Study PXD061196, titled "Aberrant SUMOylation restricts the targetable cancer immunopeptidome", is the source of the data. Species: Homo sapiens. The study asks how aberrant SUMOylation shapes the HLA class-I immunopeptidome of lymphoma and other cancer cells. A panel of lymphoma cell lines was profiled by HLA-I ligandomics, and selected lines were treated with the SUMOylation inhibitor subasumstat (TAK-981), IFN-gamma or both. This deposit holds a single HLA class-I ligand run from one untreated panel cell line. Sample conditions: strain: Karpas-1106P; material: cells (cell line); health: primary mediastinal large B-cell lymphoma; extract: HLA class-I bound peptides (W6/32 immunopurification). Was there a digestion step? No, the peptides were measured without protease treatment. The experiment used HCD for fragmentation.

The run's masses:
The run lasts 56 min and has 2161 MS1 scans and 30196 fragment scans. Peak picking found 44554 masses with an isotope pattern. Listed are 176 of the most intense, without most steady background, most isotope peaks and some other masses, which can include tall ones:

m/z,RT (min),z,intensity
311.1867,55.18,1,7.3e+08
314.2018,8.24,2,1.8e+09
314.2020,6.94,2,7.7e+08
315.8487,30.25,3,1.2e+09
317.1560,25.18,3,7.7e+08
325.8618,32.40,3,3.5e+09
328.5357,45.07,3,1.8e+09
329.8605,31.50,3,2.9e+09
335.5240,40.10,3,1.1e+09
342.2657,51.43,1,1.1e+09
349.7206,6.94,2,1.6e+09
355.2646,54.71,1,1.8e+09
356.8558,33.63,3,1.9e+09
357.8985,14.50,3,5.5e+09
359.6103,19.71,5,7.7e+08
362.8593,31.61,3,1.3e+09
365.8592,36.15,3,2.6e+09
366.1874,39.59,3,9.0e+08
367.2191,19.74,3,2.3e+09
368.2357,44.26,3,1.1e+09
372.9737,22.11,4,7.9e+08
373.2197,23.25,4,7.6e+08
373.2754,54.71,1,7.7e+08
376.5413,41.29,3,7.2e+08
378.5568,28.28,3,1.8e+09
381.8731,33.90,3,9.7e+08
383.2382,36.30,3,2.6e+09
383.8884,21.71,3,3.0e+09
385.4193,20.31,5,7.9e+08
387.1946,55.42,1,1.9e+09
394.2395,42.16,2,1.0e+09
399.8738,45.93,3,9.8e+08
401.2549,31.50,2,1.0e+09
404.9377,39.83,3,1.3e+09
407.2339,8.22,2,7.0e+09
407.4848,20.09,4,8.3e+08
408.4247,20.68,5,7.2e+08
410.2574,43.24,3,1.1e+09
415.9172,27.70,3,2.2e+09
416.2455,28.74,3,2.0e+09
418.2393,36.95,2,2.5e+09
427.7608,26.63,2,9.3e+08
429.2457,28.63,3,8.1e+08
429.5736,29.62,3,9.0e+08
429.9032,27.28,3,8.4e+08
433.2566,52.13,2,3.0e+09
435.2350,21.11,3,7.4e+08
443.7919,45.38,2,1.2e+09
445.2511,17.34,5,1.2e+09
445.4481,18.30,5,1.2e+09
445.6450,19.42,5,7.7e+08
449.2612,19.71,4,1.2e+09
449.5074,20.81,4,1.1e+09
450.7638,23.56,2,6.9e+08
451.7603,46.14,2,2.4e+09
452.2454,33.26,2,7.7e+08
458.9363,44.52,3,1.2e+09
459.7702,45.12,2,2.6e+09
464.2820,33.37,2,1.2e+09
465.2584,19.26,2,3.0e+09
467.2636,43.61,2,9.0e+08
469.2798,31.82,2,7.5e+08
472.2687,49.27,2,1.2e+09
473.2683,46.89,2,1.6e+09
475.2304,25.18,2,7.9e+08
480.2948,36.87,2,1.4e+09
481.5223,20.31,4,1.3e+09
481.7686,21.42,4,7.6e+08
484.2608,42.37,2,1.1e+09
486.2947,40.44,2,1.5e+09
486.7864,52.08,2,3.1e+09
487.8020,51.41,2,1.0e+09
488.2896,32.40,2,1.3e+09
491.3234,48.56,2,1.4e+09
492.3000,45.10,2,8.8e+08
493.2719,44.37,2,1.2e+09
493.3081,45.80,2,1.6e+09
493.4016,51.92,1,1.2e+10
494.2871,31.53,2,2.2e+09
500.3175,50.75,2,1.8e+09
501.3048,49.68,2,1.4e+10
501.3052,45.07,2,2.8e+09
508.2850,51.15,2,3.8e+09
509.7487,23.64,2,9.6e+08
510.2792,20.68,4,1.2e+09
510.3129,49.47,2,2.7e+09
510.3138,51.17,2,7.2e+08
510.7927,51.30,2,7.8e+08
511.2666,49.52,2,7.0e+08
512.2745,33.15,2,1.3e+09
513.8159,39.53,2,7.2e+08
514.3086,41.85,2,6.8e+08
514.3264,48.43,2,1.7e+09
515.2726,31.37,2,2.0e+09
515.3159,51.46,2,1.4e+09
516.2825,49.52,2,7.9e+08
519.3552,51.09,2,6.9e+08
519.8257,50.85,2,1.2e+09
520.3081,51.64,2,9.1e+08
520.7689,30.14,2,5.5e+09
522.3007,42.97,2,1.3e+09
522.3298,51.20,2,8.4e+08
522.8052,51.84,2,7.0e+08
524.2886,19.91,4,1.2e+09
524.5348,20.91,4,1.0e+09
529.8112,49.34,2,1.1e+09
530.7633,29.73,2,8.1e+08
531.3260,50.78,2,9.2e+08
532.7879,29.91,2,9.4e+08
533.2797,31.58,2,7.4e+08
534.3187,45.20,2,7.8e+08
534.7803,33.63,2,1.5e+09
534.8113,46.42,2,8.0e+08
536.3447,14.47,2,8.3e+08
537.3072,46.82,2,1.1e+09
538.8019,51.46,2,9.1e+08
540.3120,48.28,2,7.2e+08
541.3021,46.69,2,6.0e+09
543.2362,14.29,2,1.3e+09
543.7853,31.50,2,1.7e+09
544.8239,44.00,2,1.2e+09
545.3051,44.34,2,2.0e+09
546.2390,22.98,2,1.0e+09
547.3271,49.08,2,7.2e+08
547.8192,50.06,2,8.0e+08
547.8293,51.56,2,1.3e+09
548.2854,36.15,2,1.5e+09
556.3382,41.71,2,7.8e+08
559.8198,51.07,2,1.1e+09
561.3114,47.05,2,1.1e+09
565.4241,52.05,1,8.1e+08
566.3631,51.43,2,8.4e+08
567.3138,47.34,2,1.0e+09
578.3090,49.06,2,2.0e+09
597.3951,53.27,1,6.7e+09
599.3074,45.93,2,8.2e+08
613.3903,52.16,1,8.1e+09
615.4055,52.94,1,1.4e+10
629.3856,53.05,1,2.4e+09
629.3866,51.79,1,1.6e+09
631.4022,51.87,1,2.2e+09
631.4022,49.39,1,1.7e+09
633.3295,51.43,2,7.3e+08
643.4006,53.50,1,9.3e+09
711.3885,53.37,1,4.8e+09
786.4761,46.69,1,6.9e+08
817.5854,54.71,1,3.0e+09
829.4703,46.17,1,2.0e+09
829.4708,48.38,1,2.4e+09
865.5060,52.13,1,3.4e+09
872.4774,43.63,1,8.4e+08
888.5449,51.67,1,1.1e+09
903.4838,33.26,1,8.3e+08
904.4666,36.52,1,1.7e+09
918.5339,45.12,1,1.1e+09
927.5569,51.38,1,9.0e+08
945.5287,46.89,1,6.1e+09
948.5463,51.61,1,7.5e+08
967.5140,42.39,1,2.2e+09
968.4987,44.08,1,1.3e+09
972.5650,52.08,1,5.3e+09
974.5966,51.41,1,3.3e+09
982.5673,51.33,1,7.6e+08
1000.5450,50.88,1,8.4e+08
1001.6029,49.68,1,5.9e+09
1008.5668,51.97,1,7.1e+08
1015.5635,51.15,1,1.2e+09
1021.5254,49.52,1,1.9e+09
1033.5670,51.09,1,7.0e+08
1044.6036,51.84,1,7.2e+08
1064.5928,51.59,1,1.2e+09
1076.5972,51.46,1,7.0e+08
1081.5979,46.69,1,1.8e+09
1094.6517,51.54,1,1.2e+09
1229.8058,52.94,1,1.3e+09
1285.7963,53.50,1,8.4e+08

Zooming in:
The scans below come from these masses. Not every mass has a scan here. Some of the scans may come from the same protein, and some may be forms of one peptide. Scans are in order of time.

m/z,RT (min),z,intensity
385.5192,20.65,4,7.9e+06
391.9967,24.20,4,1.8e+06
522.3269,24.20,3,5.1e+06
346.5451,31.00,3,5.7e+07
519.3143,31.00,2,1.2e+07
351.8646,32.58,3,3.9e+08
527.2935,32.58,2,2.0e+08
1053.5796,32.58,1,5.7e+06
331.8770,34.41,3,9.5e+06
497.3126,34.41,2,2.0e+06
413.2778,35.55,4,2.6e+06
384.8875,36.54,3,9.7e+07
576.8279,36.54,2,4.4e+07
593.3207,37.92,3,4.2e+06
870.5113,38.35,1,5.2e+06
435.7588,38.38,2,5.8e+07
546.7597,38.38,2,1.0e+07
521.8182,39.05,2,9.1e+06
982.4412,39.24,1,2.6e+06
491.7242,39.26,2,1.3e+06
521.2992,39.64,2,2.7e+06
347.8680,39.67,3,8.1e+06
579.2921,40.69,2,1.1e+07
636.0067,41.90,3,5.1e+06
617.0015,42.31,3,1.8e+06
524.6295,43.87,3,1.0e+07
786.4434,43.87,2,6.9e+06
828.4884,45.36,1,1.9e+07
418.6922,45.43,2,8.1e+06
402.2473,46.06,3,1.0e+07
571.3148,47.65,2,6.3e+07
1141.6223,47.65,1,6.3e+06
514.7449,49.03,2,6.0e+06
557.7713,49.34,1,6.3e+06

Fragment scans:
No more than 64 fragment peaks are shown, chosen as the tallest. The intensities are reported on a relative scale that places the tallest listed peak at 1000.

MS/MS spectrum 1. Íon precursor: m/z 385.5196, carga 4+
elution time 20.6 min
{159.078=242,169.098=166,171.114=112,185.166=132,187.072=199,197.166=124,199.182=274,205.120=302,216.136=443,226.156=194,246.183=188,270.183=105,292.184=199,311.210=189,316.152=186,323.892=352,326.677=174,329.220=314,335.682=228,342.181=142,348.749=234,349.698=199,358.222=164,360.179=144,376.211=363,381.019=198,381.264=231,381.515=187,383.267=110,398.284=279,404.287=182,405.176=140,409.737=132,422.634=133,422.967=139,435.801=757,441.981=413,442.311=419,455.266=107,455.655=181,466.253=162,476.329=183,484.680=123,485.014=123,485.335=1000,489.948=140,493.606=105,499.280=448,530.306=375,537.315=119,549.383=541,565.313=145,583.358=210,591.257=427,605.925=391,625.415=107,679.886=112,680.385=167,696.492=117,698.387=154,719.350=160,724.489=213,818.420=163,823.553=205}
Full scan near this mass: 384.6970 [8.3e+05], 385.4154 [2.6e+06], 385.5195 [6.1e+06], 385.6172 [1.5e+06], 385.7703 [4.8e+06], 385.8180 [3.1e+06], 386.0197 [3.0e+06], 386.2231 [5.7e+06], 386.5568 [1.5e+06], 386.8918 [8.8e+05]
Matched peaks: [(246.183, "y2+ +VK"), (435.801, "y7++"), (485.335, "y8++ +V"), (323.892, "y8+++"), (549.383, "y9++ +K"), (605.925, "y10++ +L"), (404.287, "y10+++"), (441.981, "y11+++ +I"), (484.680, "y12+++ +K"), (216.136, "b2+ +SK"), (329.220, "b3+ +I"), (311.210, "b3-H2O+"), (383.267, "b7-NH3++"), (381.019, "parent-H2O++++"), (381.264, "parent-NH3++++"), (381.515, "parent-NH3++++ M+1"), (485.014, "y12+++ M+1")]
Peptide: SKILKVIRKNLVK
Confidence in the match: possible, 50%
Not ruled out: SKILKVIRKNIVK [possible, 50%]
Protein: Heat shock protein HSP 90-alpha (HSP90AA1, P07900) (or a close relative)

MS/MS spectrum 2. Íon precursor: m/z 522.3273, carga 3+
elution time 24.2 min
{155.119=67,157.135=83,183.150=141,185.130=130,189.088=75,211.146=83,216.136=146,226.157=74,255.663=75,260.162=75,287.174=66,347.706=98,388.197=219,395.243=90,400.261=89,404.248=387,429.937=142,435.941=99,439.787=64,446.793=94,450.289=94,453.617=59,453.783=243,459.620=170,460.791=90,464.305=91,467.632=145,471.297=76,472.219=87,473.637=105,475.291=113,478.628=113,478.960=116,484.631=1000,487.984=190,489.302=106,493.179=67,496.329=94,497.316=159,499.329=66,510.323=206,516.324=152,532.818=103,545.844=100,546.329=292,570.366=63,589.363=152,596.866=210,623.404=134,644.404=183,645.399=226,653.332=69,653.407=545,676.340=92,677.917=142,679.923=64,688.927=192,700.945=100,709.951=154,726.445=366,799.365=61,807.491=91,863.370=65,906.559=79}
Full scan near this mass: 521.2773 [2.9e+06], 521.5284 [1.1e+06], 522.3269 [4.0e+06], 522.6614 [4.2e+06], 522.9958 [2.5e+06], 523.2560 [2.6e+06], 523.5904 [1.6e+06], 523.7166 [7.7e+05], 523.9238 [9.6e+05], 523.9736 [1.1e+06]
Matched peaks: [(260.162, "y3+ +LAG"), (475.291, "y5+ +SK"), (546.329, "y6+ +A"), (645.399, "y7+ +V"), (677.917, "y13++"), (726.445, "y14++ +P"), (484.631, "y14+++"), (211.146, "b2+ +LP"), (623.404, "b5+ +QRK"), (807.491, "b7+ +PS"), (404.248, "b7++"), (460.791, "b8++ +L"), (510.323, "b9++ +V"), (545.844, "b10++ +A"), (589.363, "b11++ +S"), (653.407, "b12++ +K"), (709.951, "b13++ +L"), (395.243, "b7-H2O++"), (644.404, "b12-H2O++"), (700.945, "b13-H2O++"), (183.150, "a2+"), (516.324, "parent-H2O+++"), (157.135, "LA-CO internal"), (185.130, "LA internal"), (216.136, "SK internal"), (226.157, "KP internal"), (287.174, "ASK internal"), (400.261, "ASKL internal")]
Peptide: LPQRKPSLVASKLAG
Confidence in the match: confident, 99%
Not ruled out: none
Protein: cAMP-regulated phosphoprotein 19 (ARPP19, P56211)

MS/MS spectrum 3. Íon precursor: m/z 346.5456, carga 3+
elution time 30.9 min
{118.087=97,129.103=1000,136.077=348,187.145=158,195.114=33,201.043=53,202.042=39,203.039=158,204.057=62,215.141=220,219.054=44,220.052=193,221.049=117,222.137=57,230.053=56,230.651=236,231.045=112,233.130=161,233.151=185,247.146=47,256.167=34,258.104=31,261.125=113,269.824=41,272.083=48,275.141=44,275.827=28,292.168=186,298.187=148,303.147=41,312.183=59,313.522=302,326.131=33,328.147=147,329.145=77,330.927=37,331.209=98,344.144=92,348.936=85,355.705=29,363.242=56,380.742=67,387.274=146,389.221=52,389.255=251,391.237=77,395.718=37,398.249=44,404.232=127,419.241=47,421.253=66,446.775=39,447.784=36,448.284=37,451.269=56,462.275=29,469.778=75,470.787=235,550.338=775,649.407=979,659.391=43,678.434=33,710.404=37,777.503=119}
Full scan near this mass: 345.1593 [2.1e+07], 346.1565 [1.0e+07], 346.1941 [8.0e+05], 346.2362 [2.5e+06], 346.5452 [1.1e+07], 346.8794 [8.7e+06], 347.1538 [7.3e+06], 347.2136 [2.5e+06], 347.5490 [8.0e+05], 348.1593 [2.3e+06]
Matched peaks: [(118.087, "y1+ +V"), (387.274, "y3+ +RI"), (550.338, "y4+ +Y"), (649.407, "y5+ +V"), (777.503, "y6+ +K"), (389.255, "y6++"), (470.787, "y7++ +Y"), (261.125, "b2+ +PY"), (389.221, "b3+ +K"), (195.114, "b3++"), (404.232, "b6++ +VYR"), (380.742, "y6-NH3++"), (462.275, "y7-NH3++"), (395.718, "b6-NH3++"), (233.130, "a2+"), (292.168, "YK internal"), (391.237, "YKV internal"), (419.241, "VYR internal"), (136.077, "Imm-Y")]
Peptide: PYKVYRIV
Confidence in the match: confident, 99%
Not ruled out: none
Protein: Interferon regulatory factor 4 (IRF4, Q15306) (or a close relative)

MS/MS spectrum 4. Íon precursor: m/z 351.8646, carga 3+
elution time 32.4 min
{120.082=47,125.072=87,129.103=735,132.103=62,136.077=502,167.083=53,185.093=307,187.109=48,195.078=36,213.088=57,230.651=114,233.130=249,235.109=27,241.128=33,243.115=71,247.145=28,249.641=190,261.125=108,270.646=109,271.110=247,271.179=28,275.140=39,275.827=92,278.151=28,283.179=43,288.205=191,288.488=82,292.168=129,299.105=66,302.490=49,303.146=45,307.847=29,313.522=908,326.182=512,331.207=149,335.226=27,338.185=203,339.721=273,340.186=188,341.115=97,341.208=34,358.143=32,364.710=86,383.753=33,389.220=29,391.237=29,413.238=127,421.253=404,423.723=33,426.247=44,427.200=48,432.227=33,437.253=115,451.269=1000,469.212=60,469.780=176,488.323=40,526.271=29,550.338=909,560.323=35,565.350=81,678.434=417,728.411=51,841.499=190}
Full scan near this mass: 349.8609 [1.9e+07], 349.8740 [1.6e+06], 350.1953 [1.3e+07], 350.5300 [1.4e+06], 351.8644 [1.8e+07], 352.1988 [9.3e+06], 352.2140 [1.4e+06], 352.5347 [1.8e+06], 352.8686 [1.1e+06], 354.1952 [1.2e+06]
Matched peaks: [(132.103, "y1+ +I"), (288.205, "y2+ +R"), (451.269, "y3+ +Y"), (550.338, "y4+ +V"), (678.434, "y5+ +K"), (339.721, "y5++"), (841.499, "y6+ +Y"), (421.253, "y6++"), (469.780, "y7++ +P"), (313.522, "y7+++"), (213.088, "b2+ +DP"), (271.179, "y2-NH3+"), (331.207, "y5-NH3++"), (195.078, "b2-H2O+"), (358.143, "b3-H2O+"), (185.093, "a2+"), (233.130, "PY-CO internal"), (261.125, "PY internal"), (292.168, "YK internal"), (389.220, "PYK internal"), (391.237, "YKV internal"), (136.077, "Imm-Y")]
Peptide: DPYKVYRI
Confidence in the match: confident, 99%
Not ruled out: none
Protein: Interferon regulatory factor 4 (IRF4, Q15306)

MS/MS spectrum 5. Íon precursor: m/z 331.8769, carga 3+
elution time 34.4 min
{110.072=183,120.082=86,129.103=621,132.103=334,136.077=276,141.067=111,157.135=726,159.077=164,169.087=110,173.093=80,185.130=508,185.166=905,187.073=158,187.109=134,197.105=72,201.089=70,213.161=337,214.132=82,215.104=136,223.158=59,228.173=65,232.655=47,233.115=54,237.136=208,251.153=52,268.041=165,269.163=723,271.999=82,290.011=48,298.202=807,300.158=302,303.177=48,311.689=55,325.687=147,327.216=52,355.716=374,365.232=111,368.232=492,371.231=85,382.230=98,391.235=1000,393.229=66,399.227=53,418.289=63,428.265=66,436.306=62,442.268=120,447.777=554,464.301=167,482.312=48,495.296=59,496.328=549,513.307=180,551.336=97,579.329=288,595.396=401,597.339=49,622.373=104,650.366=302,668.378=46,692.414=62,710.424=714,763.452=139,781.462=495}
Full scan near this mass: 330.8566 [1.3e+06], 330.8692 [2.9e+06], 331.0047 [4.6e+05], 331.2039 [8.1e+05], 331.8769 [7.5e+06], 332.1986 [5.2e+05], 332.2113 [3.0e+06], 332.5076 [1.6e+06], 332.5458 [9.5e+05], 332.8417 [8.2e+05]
Matched peaks: [(132.103, "y1+ +I"), (269.163, "y2+ +H"), (368.232, "y3+ +V"), (496.328, "y4+ +K"), (595.396, "y5+ +V"), (298.202, "y5++"), (710.424, "y6+ +D"), (355.716, "y6++"), (781.462, "y7+ +A"), (391.235, "y7++"), (447.777, "y8++ +L"), (213.161, "b2+ +VL"), (399.227, "b4+ +AD"), (251.153, "y2-H2O+"), (692.414, "y6-H2O+"), (763.452, "y7-H2O+"), (382.230, "y7-H2O++"), (185.166, "a2+"), (371.231, "a4+"), (157.135, "LA-CO internal"), (159.077, "AD-CO internal"), (185.130, "LA internal"), (187.073, "AD internal"), (187.109, "DV-CO internal"), (215.104, "DV internal"), (228.173, "VK internal"), (237.136, "VH internal"), (300.158, "LAD internal"), (365.232, "KVH internal"), (442.268, "DVKV internal"), (464.301, "VKVH internal"), (110.072, "Imm-H")]
Peptide: VLADVKVHI
Confidence in the match: confident, 99%
Not ruled out: none
Protein: RNA-binding protein PNO1 (PNO1, Q9NRX1)

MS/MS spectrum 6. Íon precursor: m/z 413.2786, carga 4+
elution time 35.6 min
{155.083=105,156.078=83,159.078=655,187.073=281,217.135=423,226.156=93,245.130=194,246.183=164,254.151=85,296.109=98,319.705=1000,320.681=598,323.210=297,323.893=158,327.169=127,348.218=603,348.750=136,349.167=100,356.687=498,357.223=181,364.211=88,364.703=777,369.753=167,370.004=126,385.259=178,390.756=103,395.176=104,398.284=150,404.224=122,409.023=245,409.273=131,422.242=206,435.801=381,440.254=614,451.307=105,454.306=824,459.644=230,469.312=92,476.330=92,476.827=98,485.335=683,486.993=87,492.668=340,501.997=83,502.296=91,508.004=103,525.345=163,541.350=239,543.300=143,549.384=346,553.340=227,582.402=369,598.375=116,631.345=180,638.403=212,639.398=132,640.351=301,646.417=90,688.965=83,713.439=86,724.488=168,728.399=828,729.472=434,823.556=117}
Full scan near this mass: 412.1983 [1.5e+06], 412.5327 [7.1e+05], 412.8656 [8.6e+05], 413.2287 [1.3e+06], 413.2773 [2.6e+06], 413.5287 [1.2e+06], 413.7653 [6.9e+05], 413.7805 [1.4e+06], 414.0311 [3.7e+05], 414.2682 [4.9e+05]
Matched peaks: [(246.183, "y2+ +VK"), (435.801, "y7++"), (485.335, "y8++ +V"), (323.893, "y8+++"), (549.384, "y9++ +K"), (327.169, "b3+ +(pyro)-QSK"), (440.254, "b4+ +I"), (553.340, "b5+ +L"), (390.756, "b7++ +KV"), (525.345, "b9++ +IR"), (646.417, "b11++ +KN"), (501.997, "b13+++ +LV"), (476.827, "y8-NH3++"), (155.083, "b3-H2O++"), (422.242, "b4-H2O+"), (409.023, "parent-NH3++++"), (409.273, "parent-NH3++++ M+1")]
Peptide: (pyro)-QSKILKVIRKNLVK
Confidence in the match: possible, 50%
Not ruled out: (pyro)-QSKILKVIRKNIVK [possible, 50%]
Protein: Heat shock protein HSP 90-alpha (HSP90AA1, P07900) (or a close relative)

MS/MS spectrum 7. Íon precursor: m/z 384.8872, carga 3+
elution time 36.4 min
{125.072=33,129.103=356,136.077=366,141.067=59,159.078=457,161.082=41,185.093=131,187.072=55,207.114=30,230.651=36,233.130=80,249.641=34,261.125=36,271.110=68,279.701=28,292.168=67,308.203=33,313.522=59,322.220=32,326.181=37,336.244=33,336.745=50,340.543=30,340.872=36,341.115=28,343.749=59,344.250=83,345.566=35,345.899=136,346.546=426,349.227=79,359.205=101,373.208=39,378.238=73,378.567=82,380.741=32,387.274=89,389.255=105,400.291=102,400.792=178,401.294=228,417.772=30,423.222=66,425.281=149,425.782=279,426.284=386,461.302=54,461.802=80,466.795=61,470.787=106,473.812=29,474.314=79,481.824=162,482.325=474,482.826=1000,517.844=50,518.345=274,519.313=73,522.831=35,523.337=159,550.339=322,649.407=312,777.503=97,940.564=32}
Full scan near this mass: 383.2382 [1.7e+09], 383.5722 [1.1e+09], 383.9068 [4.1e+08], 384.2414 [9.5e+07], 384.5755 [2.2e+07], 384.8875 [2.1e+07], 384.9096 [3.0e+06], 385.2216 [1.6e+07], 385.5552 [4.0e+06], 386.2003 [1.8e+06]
Against scan 4, the neutral mass is about 99.07 Da heavier. Moved by the same mass, divided by the ion's charge: that scan's y2+ to 387.274 (y3+ here), y3+ to 550.339 (y4+ here), y4+ to 649.407 (y5+ here), y5+ to 777.503 (y6+ here), y5++ to 389.255 (y6++ here).
Matched peaks: [(387.274, "y3+ +RIV"), (550.339, "y4+ +Y"), (649.407, "y5+ +V"), (777.503, "y6+ +K"), (389.255, "y6++"), (940.564, "y7+ +Y"), (470.787, "y7++"), (519.313, "y8++ +P"), (346.546, "y8+++"), (380.741, "y6-NH3++"), (185.093, "a2+"), (136.077, "Imm-Y")]
Peptide: DPYKVYRIV
Confidence in the match: confident, 99%
Not ruled out: none
Protein: Interferon regulatory factor 4 (IRF4, Q15306)

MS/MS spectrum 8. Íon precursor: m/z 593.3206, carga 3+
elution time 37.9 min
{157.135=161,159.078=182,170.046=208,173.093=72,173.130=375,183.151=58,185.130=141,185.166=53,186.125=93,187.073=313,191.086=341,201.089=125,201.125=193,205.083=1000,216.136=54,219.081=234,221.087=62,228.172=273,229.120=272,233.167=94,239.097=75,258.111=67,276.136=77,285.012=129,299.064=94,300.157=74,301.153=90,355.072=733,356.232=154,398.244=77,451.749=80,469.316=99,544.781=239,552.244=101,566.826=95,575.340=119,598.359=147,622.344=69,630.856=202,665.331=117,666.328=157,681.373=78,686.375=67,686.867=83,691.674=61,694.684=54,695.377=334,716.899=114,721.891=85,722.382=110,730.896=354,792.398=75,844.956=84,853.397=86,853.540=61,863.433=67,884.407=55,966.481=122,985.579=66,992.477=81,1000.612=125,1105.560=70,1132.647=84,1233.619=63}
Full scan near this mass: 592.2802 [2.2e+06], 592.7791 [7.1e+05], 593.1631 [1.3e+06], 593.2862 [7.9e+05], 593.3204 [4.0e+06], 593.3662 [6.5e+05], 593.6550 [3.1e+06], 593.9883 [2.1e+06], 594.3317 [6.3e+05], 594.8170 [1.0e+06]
Matched peaks: [(205.083, "y2+ +DA"), (228.172, "b2+ +VK"), (356.232, "b3+ +Q"), (469.316, "b4+ +I"), (598.359, "b5+ +E"), (985.579, "b9+"), (1132.647, "b10+ +F"), (566.826, "b10++"), (630.856, "b11++ +Q"), (695.377, "b12++ +E"), (730.896, "b13++ +A"), (844.956, "b15++ +LD"), (187.073, "y2-H2O+"), (300.157, "y3-H2O+"), (398.244, "b7-H2O++"), (622.344, "b11-NH3++"), (686.375, "b12-H2O++"), (686.867, "b12-NH3++"), (721.891, "b13-H2O++"), (722.382, "b13-NH3++")]
Peptide: VKQIESKTAFQEALDA
Confidence in the match: confident, 99%
Not ruled out: none
Protein: Thioredoxin (TXN, P10599)

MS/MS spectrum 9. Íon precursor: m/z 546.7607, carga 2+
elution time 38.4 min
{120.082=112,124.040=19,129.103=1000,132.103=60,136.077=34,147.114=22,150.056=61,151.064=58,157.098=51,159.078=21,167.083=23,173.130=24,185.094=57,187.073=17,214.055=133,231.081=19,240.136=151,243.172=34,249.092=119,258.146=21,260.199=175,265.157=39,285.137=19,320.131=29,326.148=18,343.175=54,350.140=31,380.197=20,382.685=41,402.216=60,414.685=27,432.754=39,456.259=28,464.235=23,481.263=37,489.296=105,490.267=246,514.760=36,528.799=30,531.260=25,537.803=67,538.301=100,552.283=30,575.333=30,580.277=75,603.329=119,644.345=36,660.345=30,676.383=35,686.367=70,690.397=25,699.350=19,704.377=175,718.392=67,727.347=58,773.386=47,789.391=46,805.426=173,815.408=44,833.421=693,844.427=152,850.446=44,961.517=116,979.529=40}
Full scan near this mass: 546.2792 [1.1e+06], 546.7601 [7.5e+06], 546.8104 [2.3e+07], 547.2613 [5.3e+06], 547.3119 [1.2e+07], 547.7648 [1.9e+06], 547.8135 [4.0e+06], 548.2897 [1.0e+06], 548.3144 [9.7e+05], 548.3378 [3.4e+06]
Matched peaks: [(265.157, "y2+ +FV"), (402.216, "y3+ +H"), (531.260, "y4+ +E"), (644.345, "y5+ +I"), (773.386, "y6+ +E"), (844.427, "y7+ +A"), (249.092, "b2+ +TM(ox)"), (320.131, "b3+ +A"), (414.685, "b7++"), (185.094, "b2-CH4SO+"), (231.081, "b2-H2O+"), (514.760, "parent-CH4SO++"), (120.082, "Imm-F")]
Peptide: TM(ox)AEIEHFV
Confidence in the match: probable, 90%
Not ruled out: none
Protein: Glycine--tRNA ligase (GARS1, P41250)

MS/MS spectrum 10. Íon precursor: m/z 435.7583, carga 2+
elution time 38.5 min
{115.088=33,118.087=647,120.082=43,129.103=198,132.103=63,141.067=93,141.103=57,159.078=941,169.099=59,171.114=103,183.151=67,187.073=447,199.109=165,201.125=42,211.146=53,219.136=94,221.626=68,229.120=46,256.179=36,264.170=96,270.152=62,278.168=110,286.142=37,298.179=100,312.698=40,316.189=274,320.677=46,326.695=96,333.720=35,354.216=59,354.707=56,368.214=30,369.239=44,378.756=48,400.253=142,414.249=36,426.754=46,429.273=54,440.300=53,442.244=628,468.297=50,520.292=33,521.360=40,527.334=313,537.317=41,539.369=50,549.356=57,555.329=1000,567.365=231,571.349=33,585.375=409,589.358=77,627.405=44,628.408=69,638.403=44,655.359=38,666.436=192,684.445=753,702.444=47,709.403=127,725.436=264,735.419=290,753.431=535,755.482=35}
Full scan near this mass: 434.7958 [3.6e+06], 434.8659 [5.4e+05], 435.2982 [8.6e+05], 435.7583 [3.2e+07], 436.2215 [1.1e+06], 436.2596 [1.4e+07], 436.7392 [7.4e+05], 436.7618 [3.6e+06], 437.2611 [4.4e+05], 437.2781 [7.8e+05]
Matched peaks: [(118.087, "y1+ +V"), (219.136, "y2+ +T"), (316.189, "y3+ +P"), (429.273, "y4+ +I"), (585.375, "y5+ +R"), (684.445, "y6+ +V"), (755.482, "y7+ +A"), (187.073, "b2+ +DA"), (286.142, "b3+ +V"), (442.244, "b4+ +R"), (221.626, "b4++"), (555.329, "b5+ +I"), (278.168, "b5++"), (326.695, "b6++ +P"), (753.431, "b7+ +T"), (201.125, "y2-H2O+"), (298.179, "y3-H2O+"), (567.365, "y5-H2O+"), (666.436, "y6-H2O+"), (333.720, "y6-H2O++"), (369.239, "y7-H2O++"), (537.317, "b5-H2O+"), (735.419, "b7-H2O+"), (368.214, "b7-H2O++"), (159.078, "a2+"), (414.249, "a4+"), (527.334, "a5+"), (725.436, "a7+"), (426.754, "parent-H2O++"), (171.114, "AV internal"), (183.151, "IP-CO internal"), (199.109, "PT internal"), (211.146, "IP internal"), (256.179, "VR internal"), (440.300, "AVRI internal"), (468.297, "RIPT internal")]
Peptide: DAVRIPTV
Confidence in the match: confident, 99%
Not ruled out: none
Protein: NHS-like protein 3 (NHSL3, Q9P206)

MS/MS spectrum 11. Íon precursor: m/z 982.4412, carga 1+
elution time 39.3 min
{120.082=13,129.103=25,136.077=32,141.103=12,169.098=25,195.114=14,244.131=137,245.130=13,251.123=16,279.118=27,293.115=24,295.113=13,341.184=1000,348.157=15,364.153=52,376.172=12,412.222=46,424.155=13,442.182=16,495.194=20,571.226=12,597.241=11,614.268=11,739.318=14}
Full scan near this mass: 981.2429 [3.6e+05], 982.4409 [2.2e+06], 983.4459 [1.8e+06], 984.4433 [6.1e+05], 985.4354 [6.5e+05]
Matched peaks: [(244.131, "y3+ +PGA"), (341.184, "y4+ +P"), (412.222, "y5+ +A"), (279.118, "b2+ +FM"), (442.182, "b3+ +Y"), (571.226, "b4+ +E"), (739.318, "b6+ +AP"), (251.123, "a2+"), (141.103, "AP-CO internal"), (169.098, "AP internal"), (195.114, "PP internal"), (293.115, "YE internal"), (295.113, "MY internal"), (364.153, "YEA internal"), (424.155, "MYE internal"), (495.194, "MYEA internal"), (120.082, "Imm-F"), (136.077, "Imm-Y")]
Peptide: FMYEAPPGA
Confidence in the match: confident, 99%
Not ruled out: none
Protein: Corepressor interacting with RBPJ 1 (CIR1, Q86X95)

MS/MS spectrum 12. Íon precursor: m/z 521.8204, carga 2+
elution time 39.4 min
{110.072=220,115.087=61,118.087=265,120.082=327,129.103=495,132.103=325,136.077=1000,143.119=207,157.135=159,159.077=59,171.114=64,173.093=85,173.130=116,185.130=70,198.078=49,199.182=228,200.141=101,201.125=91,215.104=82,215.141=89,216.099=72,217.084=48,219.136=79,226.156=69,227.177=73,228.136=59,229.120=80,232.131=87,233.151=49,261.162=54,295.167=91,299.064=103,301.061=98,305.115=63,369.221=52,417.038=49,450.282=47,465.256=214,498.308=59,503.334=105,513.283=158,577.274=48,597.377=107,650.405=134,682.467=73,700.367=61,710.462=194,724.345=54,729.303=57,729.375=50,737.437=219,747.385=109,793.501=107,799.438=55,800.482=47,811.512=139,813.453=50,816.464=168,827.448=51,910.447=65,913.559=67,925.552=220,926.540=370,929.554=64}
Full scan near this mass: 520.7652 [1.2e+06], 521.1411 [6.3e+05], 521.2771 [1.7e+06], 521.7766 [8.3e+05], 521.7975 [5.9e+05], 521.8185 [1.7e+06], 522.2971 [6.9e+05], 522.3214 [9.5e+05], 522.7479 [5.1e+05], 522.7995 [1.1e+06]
Matched peaks: [(118.087, "y1+ +V"), (232.131, "y2+ +N"), (816.464, "y7+"), (929.554, "y8+ +L"), (227.177, "b2+ +LL"), (498.308, "b4+ +DR"), (597.377, "b5+ +V"), (710.462, "b6+ +I"), (811.512, "b7+ +T"), (925.552, "b8+ +N"), (215.104, "y2-NH3+"), (799.438, "y7-NH3+"), (793.501, "b7-H2O+"), (199.182, "a2+"), (682.467, "a6+")]
Peptide: LLDRVITNV
Confidence in the match: confident, 99%
Not ruled out: none
Protein: Sodium/hydrogen exchanger 9B2 (SLC9B2, Q86UD5)

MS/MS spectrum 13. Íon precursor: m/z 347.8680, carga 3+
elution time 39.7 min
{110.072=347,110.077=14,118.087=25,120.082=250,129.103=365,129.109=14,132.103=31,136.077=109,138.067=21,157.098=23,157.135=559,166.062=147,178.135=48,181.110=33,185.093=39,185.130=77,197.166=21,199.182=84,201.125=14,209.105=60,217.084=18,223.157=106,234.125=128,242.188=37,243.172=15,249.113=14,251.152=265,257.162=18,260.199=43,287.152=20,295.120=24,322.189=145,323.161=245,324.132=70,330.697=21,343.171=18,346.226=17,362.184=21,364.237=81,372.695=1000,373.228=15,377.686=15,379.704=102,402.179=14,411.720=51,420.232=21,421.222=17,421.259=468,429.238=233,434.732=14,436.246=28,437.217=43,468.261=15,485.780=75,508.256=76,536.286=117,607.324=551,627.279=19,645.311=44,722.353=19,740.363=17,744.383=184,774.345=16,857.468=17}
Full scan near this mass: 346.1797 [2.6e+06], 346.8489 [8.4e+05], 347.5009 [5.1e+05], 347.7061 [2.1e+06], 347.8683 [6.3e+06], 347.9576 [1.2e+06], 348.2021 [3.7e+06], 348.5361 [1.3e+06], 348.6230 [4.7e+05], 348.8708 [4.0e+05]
Matched peaks: [(118.087, "y1+ +V"), (421.259, "y3+ +FR"), (536.286, "y4+ +D"), (607.324, "y5+ +A"), (744.383, "y6+ +H"), (372.695, "y6++"), (857.468, "y7+ +L"), (429.238, "y7++"), (485.780, "y8++ +L"), (185.130, "b2+ +AL"), (257.162, "y2-NH3+"), (420.232, "y7-H2O++"), (157.135, "a2+"), (181.110, "HA-CO internal"), (209.105, "HA internal"), (223.157, "LH-CO internal"), (251.152, "LH internal"), (322.189, "LHA internal"), (324.132, "HAD internal"), (364.237, "LLH internal"), (437.217, "LHAD internal"), (110.072, "Imm-H"), (120.082, "Imm-F")]
Peptide: ALLHADFRV
Confidence in the match: confident, 99%
Not ruled out: none
Protein: tRNA (guanine(26)-N(2))-dimethyltransferase (TRMT1, Q9NXH9)

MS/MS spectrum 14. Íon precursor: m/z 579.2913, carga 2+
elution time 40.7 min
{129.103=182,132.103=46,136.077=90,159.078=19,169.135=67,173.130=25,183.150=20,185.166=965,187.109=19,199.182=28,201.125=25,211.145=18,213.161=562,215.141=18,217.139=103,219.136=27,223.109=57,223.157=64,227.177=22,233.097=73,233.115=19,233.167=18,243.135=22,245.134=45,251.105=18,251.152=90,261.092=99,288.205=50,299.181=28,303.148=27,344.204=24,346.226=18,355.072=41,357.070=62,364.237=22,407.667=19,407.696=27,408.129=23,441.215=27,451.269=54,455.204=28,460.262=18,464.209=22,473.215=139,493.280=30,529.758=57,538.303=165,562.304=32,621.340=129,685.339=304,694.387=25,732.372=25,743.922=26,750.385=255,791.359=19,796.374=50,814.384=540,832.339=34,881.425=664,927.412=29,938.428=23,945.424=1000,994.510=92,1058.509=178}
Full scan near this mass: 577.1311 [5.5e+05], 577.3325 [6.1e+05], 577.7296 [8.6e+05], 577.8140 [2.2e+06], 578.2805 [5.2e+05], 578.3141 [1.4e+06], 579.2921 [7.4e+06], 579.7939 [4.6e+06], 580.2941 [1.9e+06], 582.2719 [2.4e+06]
Matched peaks: [(132.103, "y1+ +L"), (288.205, "y2+ +R"), (451.269, "y3+ +Y"), (538.303, "y4+ +S"), (685.339, "y5+ +M(ox)"), (814.384, "y6+ +E"), (407.696, "y6++"), (945.424, "y7+ +M"), (473.215, "y7++"), (1058.509, "y8+ +L"), (529.758, "y8++"), (213.161, "b2+ +VL"), (344.204, "b3+ +M"), (621.340, "y5-CH4SO+"), (750.385, "y6-CH4SO+"), (796.374, "y6-H2O+"), (881.425, "y7-CH4SO+"), (927.412, "y7-H2O+"), (441.215, "y7-CH4SO++"), (464.209, "y7-H2O++"), (994.510, "y8-CH4SO+"), (185.166, "a2+"), (217.139, "LM-CO internal"), (223.109, "SY-CO internal"), (233.097, "ME-CO internal"), (245.134, "LM internal"), (251.105, "SY internal"), (261.092, "ME internal"), (408.129, "MEM(ox) internal"), (136.077, "Imm-Y")]
Peptide: VLMEM(ox)SYRL
Confidence in the match: confident, 99%
Not ruled out: none
Protein: E3 ubiquitin-protein ligase RFWD3 (RFWD3, Q6PCD5)

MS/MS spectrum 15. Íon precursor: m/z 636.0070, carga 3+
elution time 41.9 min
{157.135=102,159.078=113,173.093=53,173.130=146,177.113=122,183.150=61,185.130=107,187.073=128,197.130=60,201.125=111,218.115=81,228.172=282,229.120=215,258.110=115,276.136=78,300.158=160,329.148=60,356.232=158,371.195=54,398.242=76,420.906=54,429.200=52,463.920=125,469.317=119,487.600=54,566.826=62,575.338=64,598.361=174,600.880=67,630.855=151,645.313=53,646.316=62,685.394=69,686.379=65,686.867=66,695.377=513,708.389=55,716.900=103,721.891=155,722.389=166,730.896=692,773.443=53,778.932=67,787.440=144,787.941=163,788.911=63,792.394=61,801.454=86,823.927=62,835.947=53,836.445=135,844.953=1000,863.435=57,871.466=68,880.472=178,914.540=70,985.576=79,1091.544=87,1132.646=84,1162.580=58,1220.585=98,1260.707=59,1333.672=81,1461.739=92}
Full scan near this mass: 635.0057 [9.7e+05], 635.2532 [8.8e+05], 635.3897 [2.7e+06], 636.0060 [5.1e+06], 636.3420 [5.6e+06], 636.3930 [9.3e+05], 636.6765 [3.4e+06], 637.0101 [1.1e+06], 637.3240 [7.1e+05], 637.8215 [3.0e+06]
Compared with scan 8, this peptide measures about 128.06 Da heavier. Recurring here: scan 8's b5+, b9+, b10+, b10++, b11++, b12++, b13++ and b15++.
Matched peaks: [(218.115, "y3+ +AAG"), (646.316, "y7+"), (228.172, "b2+ +VK"), (356.232, "b3+ +Q"), (469.317, "b4+ +I"), (598.361, "b5+ +E"), (685.394, "b6+ +S"), (914.540, "b8+ +KT"), (985.576, "b9+ +A"), (1132.646, "b10+ +F"), (566.826, "b10++"), (1260.707, "b11+ +Q"), (630.855, "b11++"), (695.377, "b12++ +E"), (730.896, "b13++ +A"), (787.440, "b14++ +L"), (844.953, "b15++ +D"), (880.472, "b16++ +A"), (398.242, "b7-H2O++"), (686.379, "b12-H2O++"), (686.867, "b12-NH3++"), (721.891, "b13-H2O++"), (722.389, "b13-NH3++"), (778.932, "b14-NH3++"), (835.947, "b15-H2O++"), (836.445, "b15-NH3++"), (871.466, "b16-H2O++"), (157.135, "AL-CO internal"), (159.078, "DA-CO internal"), (173.093, "TA internal"), (185.130, "AL internal"), (187.073, "DA internal"), (201.125, "LD-CO internal"), (229.120, "LD internal"), (258.110, "QE internal"), (276.136, "FQ internal"), (300.158, "ALD internal"), (329.148, "QEA internal"), (371.195, "QIE internal"), (429.200, "EALD internal"), (787.941, "b14++ M+1")]
Peptide: VKQIESKTAFQEALDAAG
Confidence in the match: confident, 99%
Not ruled out: none
Protein: Thioredoxin (TXN, P10599)

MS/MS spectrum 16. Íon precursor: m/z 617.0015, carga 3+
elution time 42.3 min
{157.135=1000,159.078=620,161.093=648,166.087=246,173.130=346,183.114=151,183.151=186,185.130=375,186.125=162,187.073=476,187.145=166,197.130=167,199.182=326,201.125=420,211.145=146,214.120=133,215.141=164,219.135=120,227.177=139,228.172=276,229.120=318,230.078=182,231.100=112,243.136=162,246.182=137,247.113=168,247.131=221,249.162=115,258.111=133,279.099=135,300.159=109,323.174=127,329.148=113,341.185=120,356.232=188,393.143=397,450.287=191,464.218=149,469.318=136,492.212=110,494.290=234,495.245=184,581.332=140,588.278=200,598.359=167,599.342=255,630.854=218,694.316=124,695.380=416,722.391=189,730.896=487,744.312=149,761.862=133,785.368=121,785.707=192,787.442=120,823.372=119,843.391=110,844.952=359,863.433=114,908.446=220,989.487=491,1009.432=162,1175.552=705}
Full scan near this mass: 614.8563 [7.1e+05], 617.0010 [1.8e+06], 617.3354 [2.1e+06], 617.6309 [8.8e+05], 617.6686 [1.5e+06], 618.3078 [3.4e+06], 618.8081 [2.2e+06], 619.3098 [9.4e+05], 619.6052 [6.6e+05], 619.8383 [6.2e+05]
Relative to scan 15, the neutral mass is about 57.02 Da lighter. Recurring here: that scan's b3+, b4+, b5+, b11++, b12++, b13++, b14++ and b15++. Shifted by that mass: scan 15's y3+ to 161.093 (y2+ here).
Matched peaks: [(161.093, "y2+ +AA"), (228.172, "b2+ +VK"), (356.232, "b3+ +Q"), (469.318, "b4+ +I"), (598.359, "b5+ +E"), (630.854, "b11++"), (695.380, "b12++ +E"), (730.896, "b13++ +A"), (787.442, "b14++ +L"), (844.952, "b15++ +D"), (258.111, "y3-H2O+"), (211.145, "b2-NH3+"), (581.332, "b5-NH3+"), (300.159, "ALD internal"), (329.148, "QEA internal")]
Peptide: VKQIESKTAFQEALDAA
Confidence in the match: confident, 99%
Not ruled out: none
Protein: Thioredoxin (TXN, P10599)

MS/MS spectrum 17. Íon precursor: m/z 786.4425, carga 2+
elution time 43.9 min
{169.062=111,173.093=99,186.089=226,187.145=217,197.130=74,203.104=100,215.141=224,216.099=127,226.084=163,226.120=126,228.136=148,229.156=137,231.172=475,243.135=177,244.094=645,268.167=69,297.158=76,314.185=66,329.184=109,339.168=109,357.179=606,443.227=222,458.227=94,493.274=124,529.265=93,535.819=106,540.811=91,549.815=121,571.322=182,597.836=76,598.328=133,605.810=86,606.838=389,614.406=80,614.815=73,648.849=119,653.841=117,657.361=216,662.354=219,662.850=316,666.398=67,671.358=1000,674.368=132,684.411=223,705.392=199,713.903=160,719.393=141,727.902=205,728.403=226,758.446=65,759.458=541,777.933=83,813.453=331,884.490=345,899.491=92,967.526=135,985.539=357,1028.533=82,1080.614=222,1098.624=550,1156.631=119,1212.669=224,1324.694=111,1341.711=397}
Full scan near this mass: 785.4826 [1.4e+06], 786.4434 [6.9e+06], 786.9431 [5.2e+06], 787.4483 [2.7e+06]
Matched peaks: [(231.172, "y2+ +LV"), (186.089, "b2+ +AN"), (314.185, "b3+ +K"), (443.227, "b4+ +E"), (571.322, "b5+ +K"), (684.411, "b6+ +L"), (813.453, "b7+ +E"), (884.490, "b8+ +A"), (985.539, "b9+ +T"), (493.274, "b9++"), (1098.624, "b10+ +I"), (549.815, "b10++"), (1212.669, "b11+ +N"), (606.838, "b11++"), (1341.711, "b12+ +E"), (671.358, "b12++"), (727.902, "b13++ +L"), (169.062, "b2-NH3+"), (297.158, "b3-NH3+"), (666.398, "b6-H2O+"), (967.526, "b9-H2O+"), (1080.614, "b10-H2O+"), (540.811, "b10-H2O++"), (597.836, "b11-H2O++"), (598.328, "b11-NH3++"), (1324.694, "b12-NH3+"), (662.354, "b12-H2O++"), (662.850, "b12-NH3++"), (719.393, "b13-NH3++"), (777.933, "parent-NH3++"), (173.093, "AT internal"), (187.145, "TI-CO internal"), (197.130, "TI-H2O internal"), (215.141, "TI internal"), (216.099, "NE-CO internal"), (226.084, "NE-H2O internal"), (228.136, "IN internal"), (243.135, "LE internal"), (244.094, "NE internal"), (329.184, "TIN internal"), (339.168, "INE-H2O internal"), (357.179, "INE internal"), (458.227, "TINE internal"), (728.403, "b13++ M+1")]
Peptide: ANKEKLEATINELV
Confidence in the match: confident, 99%
Not ruled out: none
Protein: Thioredoxin (TXN, P10599)

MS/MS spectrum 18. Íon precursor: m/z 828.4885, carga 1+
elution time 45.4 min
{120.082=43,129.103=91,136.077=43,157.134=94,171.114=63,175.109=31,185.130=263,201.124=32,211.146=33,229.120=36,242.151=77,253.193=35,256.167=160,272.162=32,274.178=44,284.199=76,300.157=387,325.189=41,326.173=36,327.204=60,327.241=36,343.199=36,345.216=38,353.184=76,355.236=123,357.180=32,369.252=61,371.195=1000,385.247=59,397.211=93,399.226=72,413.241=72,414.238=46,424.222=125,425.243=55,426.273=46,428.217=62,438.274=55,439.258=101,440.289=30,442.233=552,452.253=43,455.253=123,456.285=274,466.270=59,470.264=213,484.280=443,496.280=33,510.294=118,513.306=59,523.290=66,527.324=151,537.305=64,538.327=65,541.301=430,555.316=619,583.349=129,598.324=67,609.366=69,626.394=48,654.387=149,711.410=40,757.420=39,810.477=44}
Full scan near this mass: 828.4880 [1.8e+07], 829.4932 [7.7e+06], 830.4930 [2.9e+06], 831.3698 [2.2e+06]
Matched peaks: [(175.109, "y2+ +GV"), (274.178, "y3+ +V"), (345.216, "y4+ +A"), (185.130, "b2+ +AL"), (256.167, "b3+ +A"), (371.195, "b4+ +D"), (484.280, "b5+ +I"), (555.316, "b6+ +A"), (654.387, "b7+ +V"), (711.410, "b8+ +G"), (327.204, "y4-H2O+"), (353.184, "b4-H2O+"), (466.270, "b5-H2O+"), (537.305, "b6-H2O+"), (157.134, "a2+"), (343.199, "a4+"), (456.285, "a5+"), (527.324, "a6+"), (626.394, "a7+"), (810.477, "parent-H2O+"), (171.114, "AV internal"), (201.124, "DI-CO internal"), (229.120, "DI internal"), (284.199, "IAV internal"), (300.157, "LAD internal"), (399.226, "DIAV internal"), (413.241, "LADI internal")]
Peptide: ALADIAVGV
Confidence in the match: confident, 99%
Not ruled out: none
Protein: Adenosine receptor A3 (ADORA3, P0DMS8)

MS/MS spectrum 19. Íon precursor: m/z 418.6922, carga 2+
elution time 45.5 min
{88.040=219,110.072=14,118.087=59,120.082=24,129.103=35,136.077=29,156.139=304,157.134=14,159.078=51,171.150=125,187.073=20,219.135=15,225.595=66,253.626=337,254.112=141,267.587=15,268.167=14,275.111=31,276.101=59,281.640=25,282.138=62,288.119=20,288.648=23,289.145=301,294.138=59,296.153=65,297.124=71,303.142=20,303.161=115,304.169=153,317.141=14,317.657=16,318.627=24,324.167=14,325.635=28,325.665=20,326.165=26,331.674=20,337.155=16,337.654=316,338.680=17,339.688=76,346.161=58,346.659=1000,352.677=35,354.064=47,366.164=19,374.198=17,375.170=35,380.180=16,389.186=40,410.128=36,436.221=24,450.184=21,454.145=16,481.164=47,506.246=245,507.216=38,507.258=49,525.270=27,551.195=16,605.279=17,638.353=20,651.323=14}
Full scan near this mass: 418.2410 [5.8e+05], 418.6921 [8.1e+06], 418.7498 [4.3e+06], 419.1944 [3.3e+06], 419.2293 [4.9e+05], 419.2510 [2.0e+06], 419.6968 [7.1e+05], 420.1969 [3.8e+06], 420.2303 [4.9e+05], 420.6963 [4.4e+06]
Matched peaks: none
Peptide: not identified

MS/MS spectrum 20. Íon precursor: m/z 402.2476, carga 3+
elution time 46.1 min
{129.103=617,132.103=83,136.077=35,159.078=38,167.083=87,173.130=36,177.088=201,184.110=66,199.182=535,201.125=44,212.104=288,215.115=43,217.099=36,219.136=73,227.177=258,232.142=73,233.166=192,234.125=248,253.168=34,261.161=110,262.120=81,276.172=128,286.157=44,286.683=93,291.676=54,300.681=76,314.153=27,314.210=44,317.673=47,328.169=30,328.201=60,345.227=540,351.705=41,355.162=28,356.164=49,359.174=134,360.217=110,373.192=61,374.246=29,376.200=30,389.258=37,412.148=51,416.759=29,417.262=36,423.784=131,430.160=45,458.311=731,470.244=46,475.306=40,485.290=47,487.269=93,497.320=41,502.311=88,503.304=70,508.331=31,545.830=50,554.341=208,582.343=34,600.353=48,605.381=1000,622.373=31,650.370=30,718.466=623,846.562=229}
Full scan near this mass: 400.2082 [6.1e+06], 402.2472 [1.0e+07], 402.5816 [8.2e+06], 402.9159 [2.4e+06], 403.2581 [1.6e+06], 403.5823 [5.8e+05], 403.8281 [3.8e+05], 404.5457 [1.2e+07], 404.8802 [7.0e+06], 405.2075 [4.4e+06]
Matched peaks: [(232.142, "y2+ +RG"), (345.227, "y3+ +I"), (458.311, "y4+ +I"), (605.381, "y5+ +F"), (718.466, "y6+ +L"), (846.562, "y7+ +K"), (423.784, "y7++"), (497.320, "y8++ +F"), (554.341, "y9++ +N"), (212.104, "b2+ +PN"), (359.174, "b3+ +F"), (487.269, "b4+ +K"), (600.353, "b5+ +L"), (300.681, "b5++"), (215.115, "y2-NH3+"), (328.201, "y3-NH3+"), (545.830, "y9-NH3++"), (470.244, "b4-NH3+"), (582.343, "b5-H2O+"), (291.676, "b5-H2O++"), (184.110, "a2+"), (199.182, "II-CO internal"), (227.177, "II internal"), (233.166, "LF-CO internal"), (234.125, "NF-CO internal"), (261.161, "LF internal"), (262.120, "NF internal"), (276.172, "FK internal"), (374.246, "LFI internal"), (389.258, "FKL internal"), (503.304, "NFKL internal")]
Peptide: PNFKLFIIRG
Confidence in the match: confident, 99%
Not ruled out: none
Protein: Far upstream element-binding protein 2 (KHSRP, Q92945)

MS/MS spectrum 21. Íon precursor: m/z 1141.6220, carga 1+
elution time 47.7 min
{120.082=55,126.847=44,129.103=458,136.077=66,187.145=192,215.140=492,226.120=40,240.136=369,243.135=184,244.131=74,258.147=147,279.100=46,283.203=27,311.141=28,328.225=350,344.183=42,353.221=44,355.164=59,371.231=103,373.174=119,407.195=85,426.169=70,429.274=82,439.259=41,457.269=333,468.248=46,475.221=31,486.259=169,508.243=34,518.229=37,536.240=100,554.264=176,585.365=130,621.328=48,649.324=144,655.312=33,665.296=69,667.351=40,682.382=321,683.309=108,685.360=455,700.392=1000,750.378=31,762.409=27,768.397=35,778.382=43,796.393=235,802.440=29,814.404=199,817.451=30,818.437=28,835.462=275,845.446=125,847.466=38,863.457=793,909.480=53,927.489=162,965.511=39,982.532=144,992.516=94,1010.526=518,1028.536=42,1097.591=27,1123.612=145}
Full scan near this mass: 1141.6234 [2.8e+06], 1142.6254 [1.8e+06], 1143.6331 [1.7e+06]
Matched peaks: [(685.360, "y5+"), (814.404, "y6+ +E"), (927.489, "y7+ +L"), (215.140, "b2+ +TL"), (328.225, "b3+ +L"), (457.269, "b4+ +E"), (585.365, "b5+ +K"), (700.392, "b6+ +D"), (863.457, "b7+ +Y"), (1010.526, "b8+ +F"), (667.351, "y5-H2O+"), (796.393, "y6-H2O+"), (909.480, "y7-H2O+"), (439.259, "b4-H2O+"), (682.382, "b6-H2O+"), (845.446, "b7-H2O+"), (992.516, "b8-H2O+"), (187.145, "a2+"), (429.274, "a4+"), (835.462, "a7+"), (982.532, "a8+"), (1123.612, "parent-H2O+"), (240.136, "EK-H2O internal"), (243.135, "LE internal"), (244.131, "KD internal"), (258.147, "EK internal"), (279.100, "DY internal"), (311.141, "YF internal"), (353.221, "LEK-H2O internal"), (355.164, "EKD-H2O internal"), (371.231, "LEK internal"), (373.174, "EKD internal"), (407.195, "KDY internal"), (426.169, "DYF internal"), (486.259, "LEKD internal"), (536.240, "EKDY internal"), (554.264, "KDYF internal"), (120.082, "Imm-F"), (136.077, "Imm-Y")]
Peptide: TLLEKDYFL
Confidence in the match: confident, 99%
Not ruled out: none
Protein: Serine/threonine-protein phosphatase 4 regulatory subunit 1 (PPP4R1, Q8TF05)

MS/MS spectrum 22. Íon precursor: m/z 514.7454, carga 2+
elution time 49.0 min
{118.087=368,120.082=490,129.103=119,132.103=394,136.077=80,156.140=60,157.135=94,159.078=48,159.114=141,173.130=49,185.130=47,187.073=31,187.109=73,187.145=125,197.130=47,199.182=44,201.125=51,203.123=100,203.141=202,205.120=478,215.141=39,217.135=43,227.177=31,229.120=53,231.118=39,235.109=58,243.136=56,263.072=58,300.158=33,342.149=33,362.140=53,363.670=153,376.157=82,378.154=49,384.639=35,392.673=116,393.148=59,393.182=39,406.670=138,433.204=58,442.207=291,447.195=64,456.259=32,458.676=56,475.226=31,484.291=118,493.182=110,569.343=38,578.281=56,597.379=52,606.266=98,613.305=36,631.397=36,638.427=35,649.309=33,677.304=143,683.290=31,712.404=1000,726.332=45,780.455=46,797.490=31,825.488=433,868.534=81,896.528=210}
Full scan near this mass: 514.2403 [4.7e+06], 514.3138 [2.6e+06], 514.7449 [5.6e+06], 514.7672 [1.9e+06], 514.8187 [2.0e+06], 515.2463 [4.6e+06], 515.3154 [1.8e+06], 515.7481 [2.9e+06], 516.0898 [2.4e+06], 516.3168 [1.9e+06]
Matched peaks: [(118.087, "y1+ +V"), (205.120, "y2+ +S"), (231.118, "b2+ +MV"), (378.154, "b3+ +M(ox)"), (493.182, "b4+ +D"), (606.266, "b5+ +L"), (677.304, "b6+ +A"), (187.109, "y2-H2O+"), (613.305, "b6-CH4SO+"), (203.123, "a2+"), (649.309, "a6+"), (300.158, "DLA internal"), (362.140, "VM(ox)D internal"), (376.157, "M(ox)DL internal"), (447.195, "M(ox)DLA internal"), (475.226, "VM(ox)DL internal"), (120.082, "Imm-F")]
Peptide: MVM(ox)DLAFSV
Confidence in the match: probable, 95%
Not ruled out: none
Protein: WD repeat-containing protein 75 (WDR75, Q8IWA0)

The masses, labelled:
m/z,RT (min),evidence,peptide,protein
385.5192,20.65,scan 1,SKILKVIRKNLVK (I or L uncertain),HSP90AA1 (or a close relative)
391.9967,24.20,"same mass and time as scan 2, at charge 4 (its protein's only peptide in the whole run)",LPQRKPSLVASKLAG,ARPP19 (rests on one peptide)
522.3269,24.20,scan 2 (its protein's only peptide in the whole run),LPQRKPSLVASKLAG,ARPP19 (rests on one peptide)
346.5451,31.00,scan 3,PYKVYRIV,IRF4 (or a close relative)
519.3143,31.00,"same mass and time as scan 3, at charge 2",PYKVYRIV,IRF4 (or a close relative)
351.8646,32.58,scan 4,DPYKVYRI,IRF4
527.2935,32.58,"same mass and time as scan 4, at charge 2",DPYKVYRI,IRF4
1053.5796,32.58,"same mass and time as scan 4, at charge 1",DPYKVYRI,IRF4
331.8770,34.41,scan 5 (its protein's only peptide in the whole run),VLADVKVHI,PNO1 (rests on one peptide)
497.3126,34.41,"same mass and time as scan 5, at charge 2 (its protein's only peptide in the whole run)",VLADVKVHI,PNO1 (rests on one peptide)
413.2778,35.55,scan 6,(pyro)-QSKILKVIRKNLVK (I or L uncertain),HSP90AA1 (or a close relative)
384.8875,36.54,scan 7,DPYKVYRIV,IRF4
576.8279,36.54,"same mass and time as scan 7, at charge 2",DPYKVYRIV,IRF4
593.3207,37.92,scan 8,VKQIESKTAFQEALDA,TXN
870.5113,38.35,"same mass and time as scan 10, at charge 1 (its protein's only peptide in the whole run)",DAVRIPTV,NHSL3 (rests on one peptide)
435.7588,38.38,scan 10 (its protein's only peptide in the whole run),DAVRIPTV,NHSL3 (rests on one peptide)
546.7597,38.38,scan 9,TM(ox)AEIEHFV,GARS1
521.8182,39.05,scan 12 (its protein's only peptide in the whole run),LLDRVITNV,SLC9B2 (rests on one peptide)
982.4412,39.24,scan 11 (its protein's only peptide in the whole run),FMYEAPPGA,CIR1 (rests on one peptide)
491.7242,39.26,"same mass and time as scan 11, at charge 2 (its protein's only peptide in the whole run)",FMYEAPPGA,CIR1 (rests on one peptide)
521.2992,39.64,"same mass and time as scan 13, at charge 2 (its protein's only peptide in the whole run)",ALLHADFRV,TRMT1 (rests on one peptide)
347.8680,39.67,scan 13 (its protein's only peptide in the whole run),ALLHADFRV,TRMT1 (rests on one peptide)
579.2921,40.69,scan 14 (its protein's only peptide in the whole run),VLMEM(ox)SYRL,RFWD3 (rests on one peptide)
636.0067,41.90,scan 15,VKQIESKTAFQEALDAAG,TXN
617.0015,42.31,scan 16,VKQIESKTAFQEALDAA,TXN
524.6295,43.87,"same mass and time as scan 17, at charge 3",ANKEKLEATINELV,TXN
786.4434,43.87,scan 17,ANKEKLEATINELV,TXN
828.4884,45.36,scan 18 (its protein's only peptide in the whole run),ALADIAVGV,ADORA3 (rests on one peptide)
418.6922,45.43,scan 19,unlabelled,-
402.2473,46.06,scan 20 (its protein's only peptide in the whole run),PNFKLFIIRG,KHSRP (rests on one peptide)
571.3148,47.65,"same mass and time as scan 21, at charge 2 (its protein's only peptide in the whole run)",TLLEKDYFL,PPP4R1 (rests on one peptide)
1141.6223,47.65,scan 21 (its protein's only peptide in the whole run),TLLEKDYFL,PPP4R1 (rests on one peptide)
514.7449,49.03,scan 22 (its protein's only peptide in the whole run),MVM(ox)DLAFSV,WDR75 (rests on one peptide)
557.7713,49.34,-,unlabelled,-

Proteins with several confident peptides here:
- Scans 1 and 6: 2 peptides of Heat shock protein HSP 90-alpha (HSP90AA1, P07900). These scans cover residues 405-418 of its 732 residues. Each could also come from a close relative.
- Scans 3, 4 and 7: 3 peptides of Interferon regulatory factor 4 (IRF4, Q15306). These scans cover residues 120-128 of its 451 residues. 1 of the peptides could also come from a close relative.
- Scans 8, 15, 16 and 17: 4 peptides of Thioredoxin (TXN, P10599). These scans cover residues 2-19 and 92-105 of its 105 residues.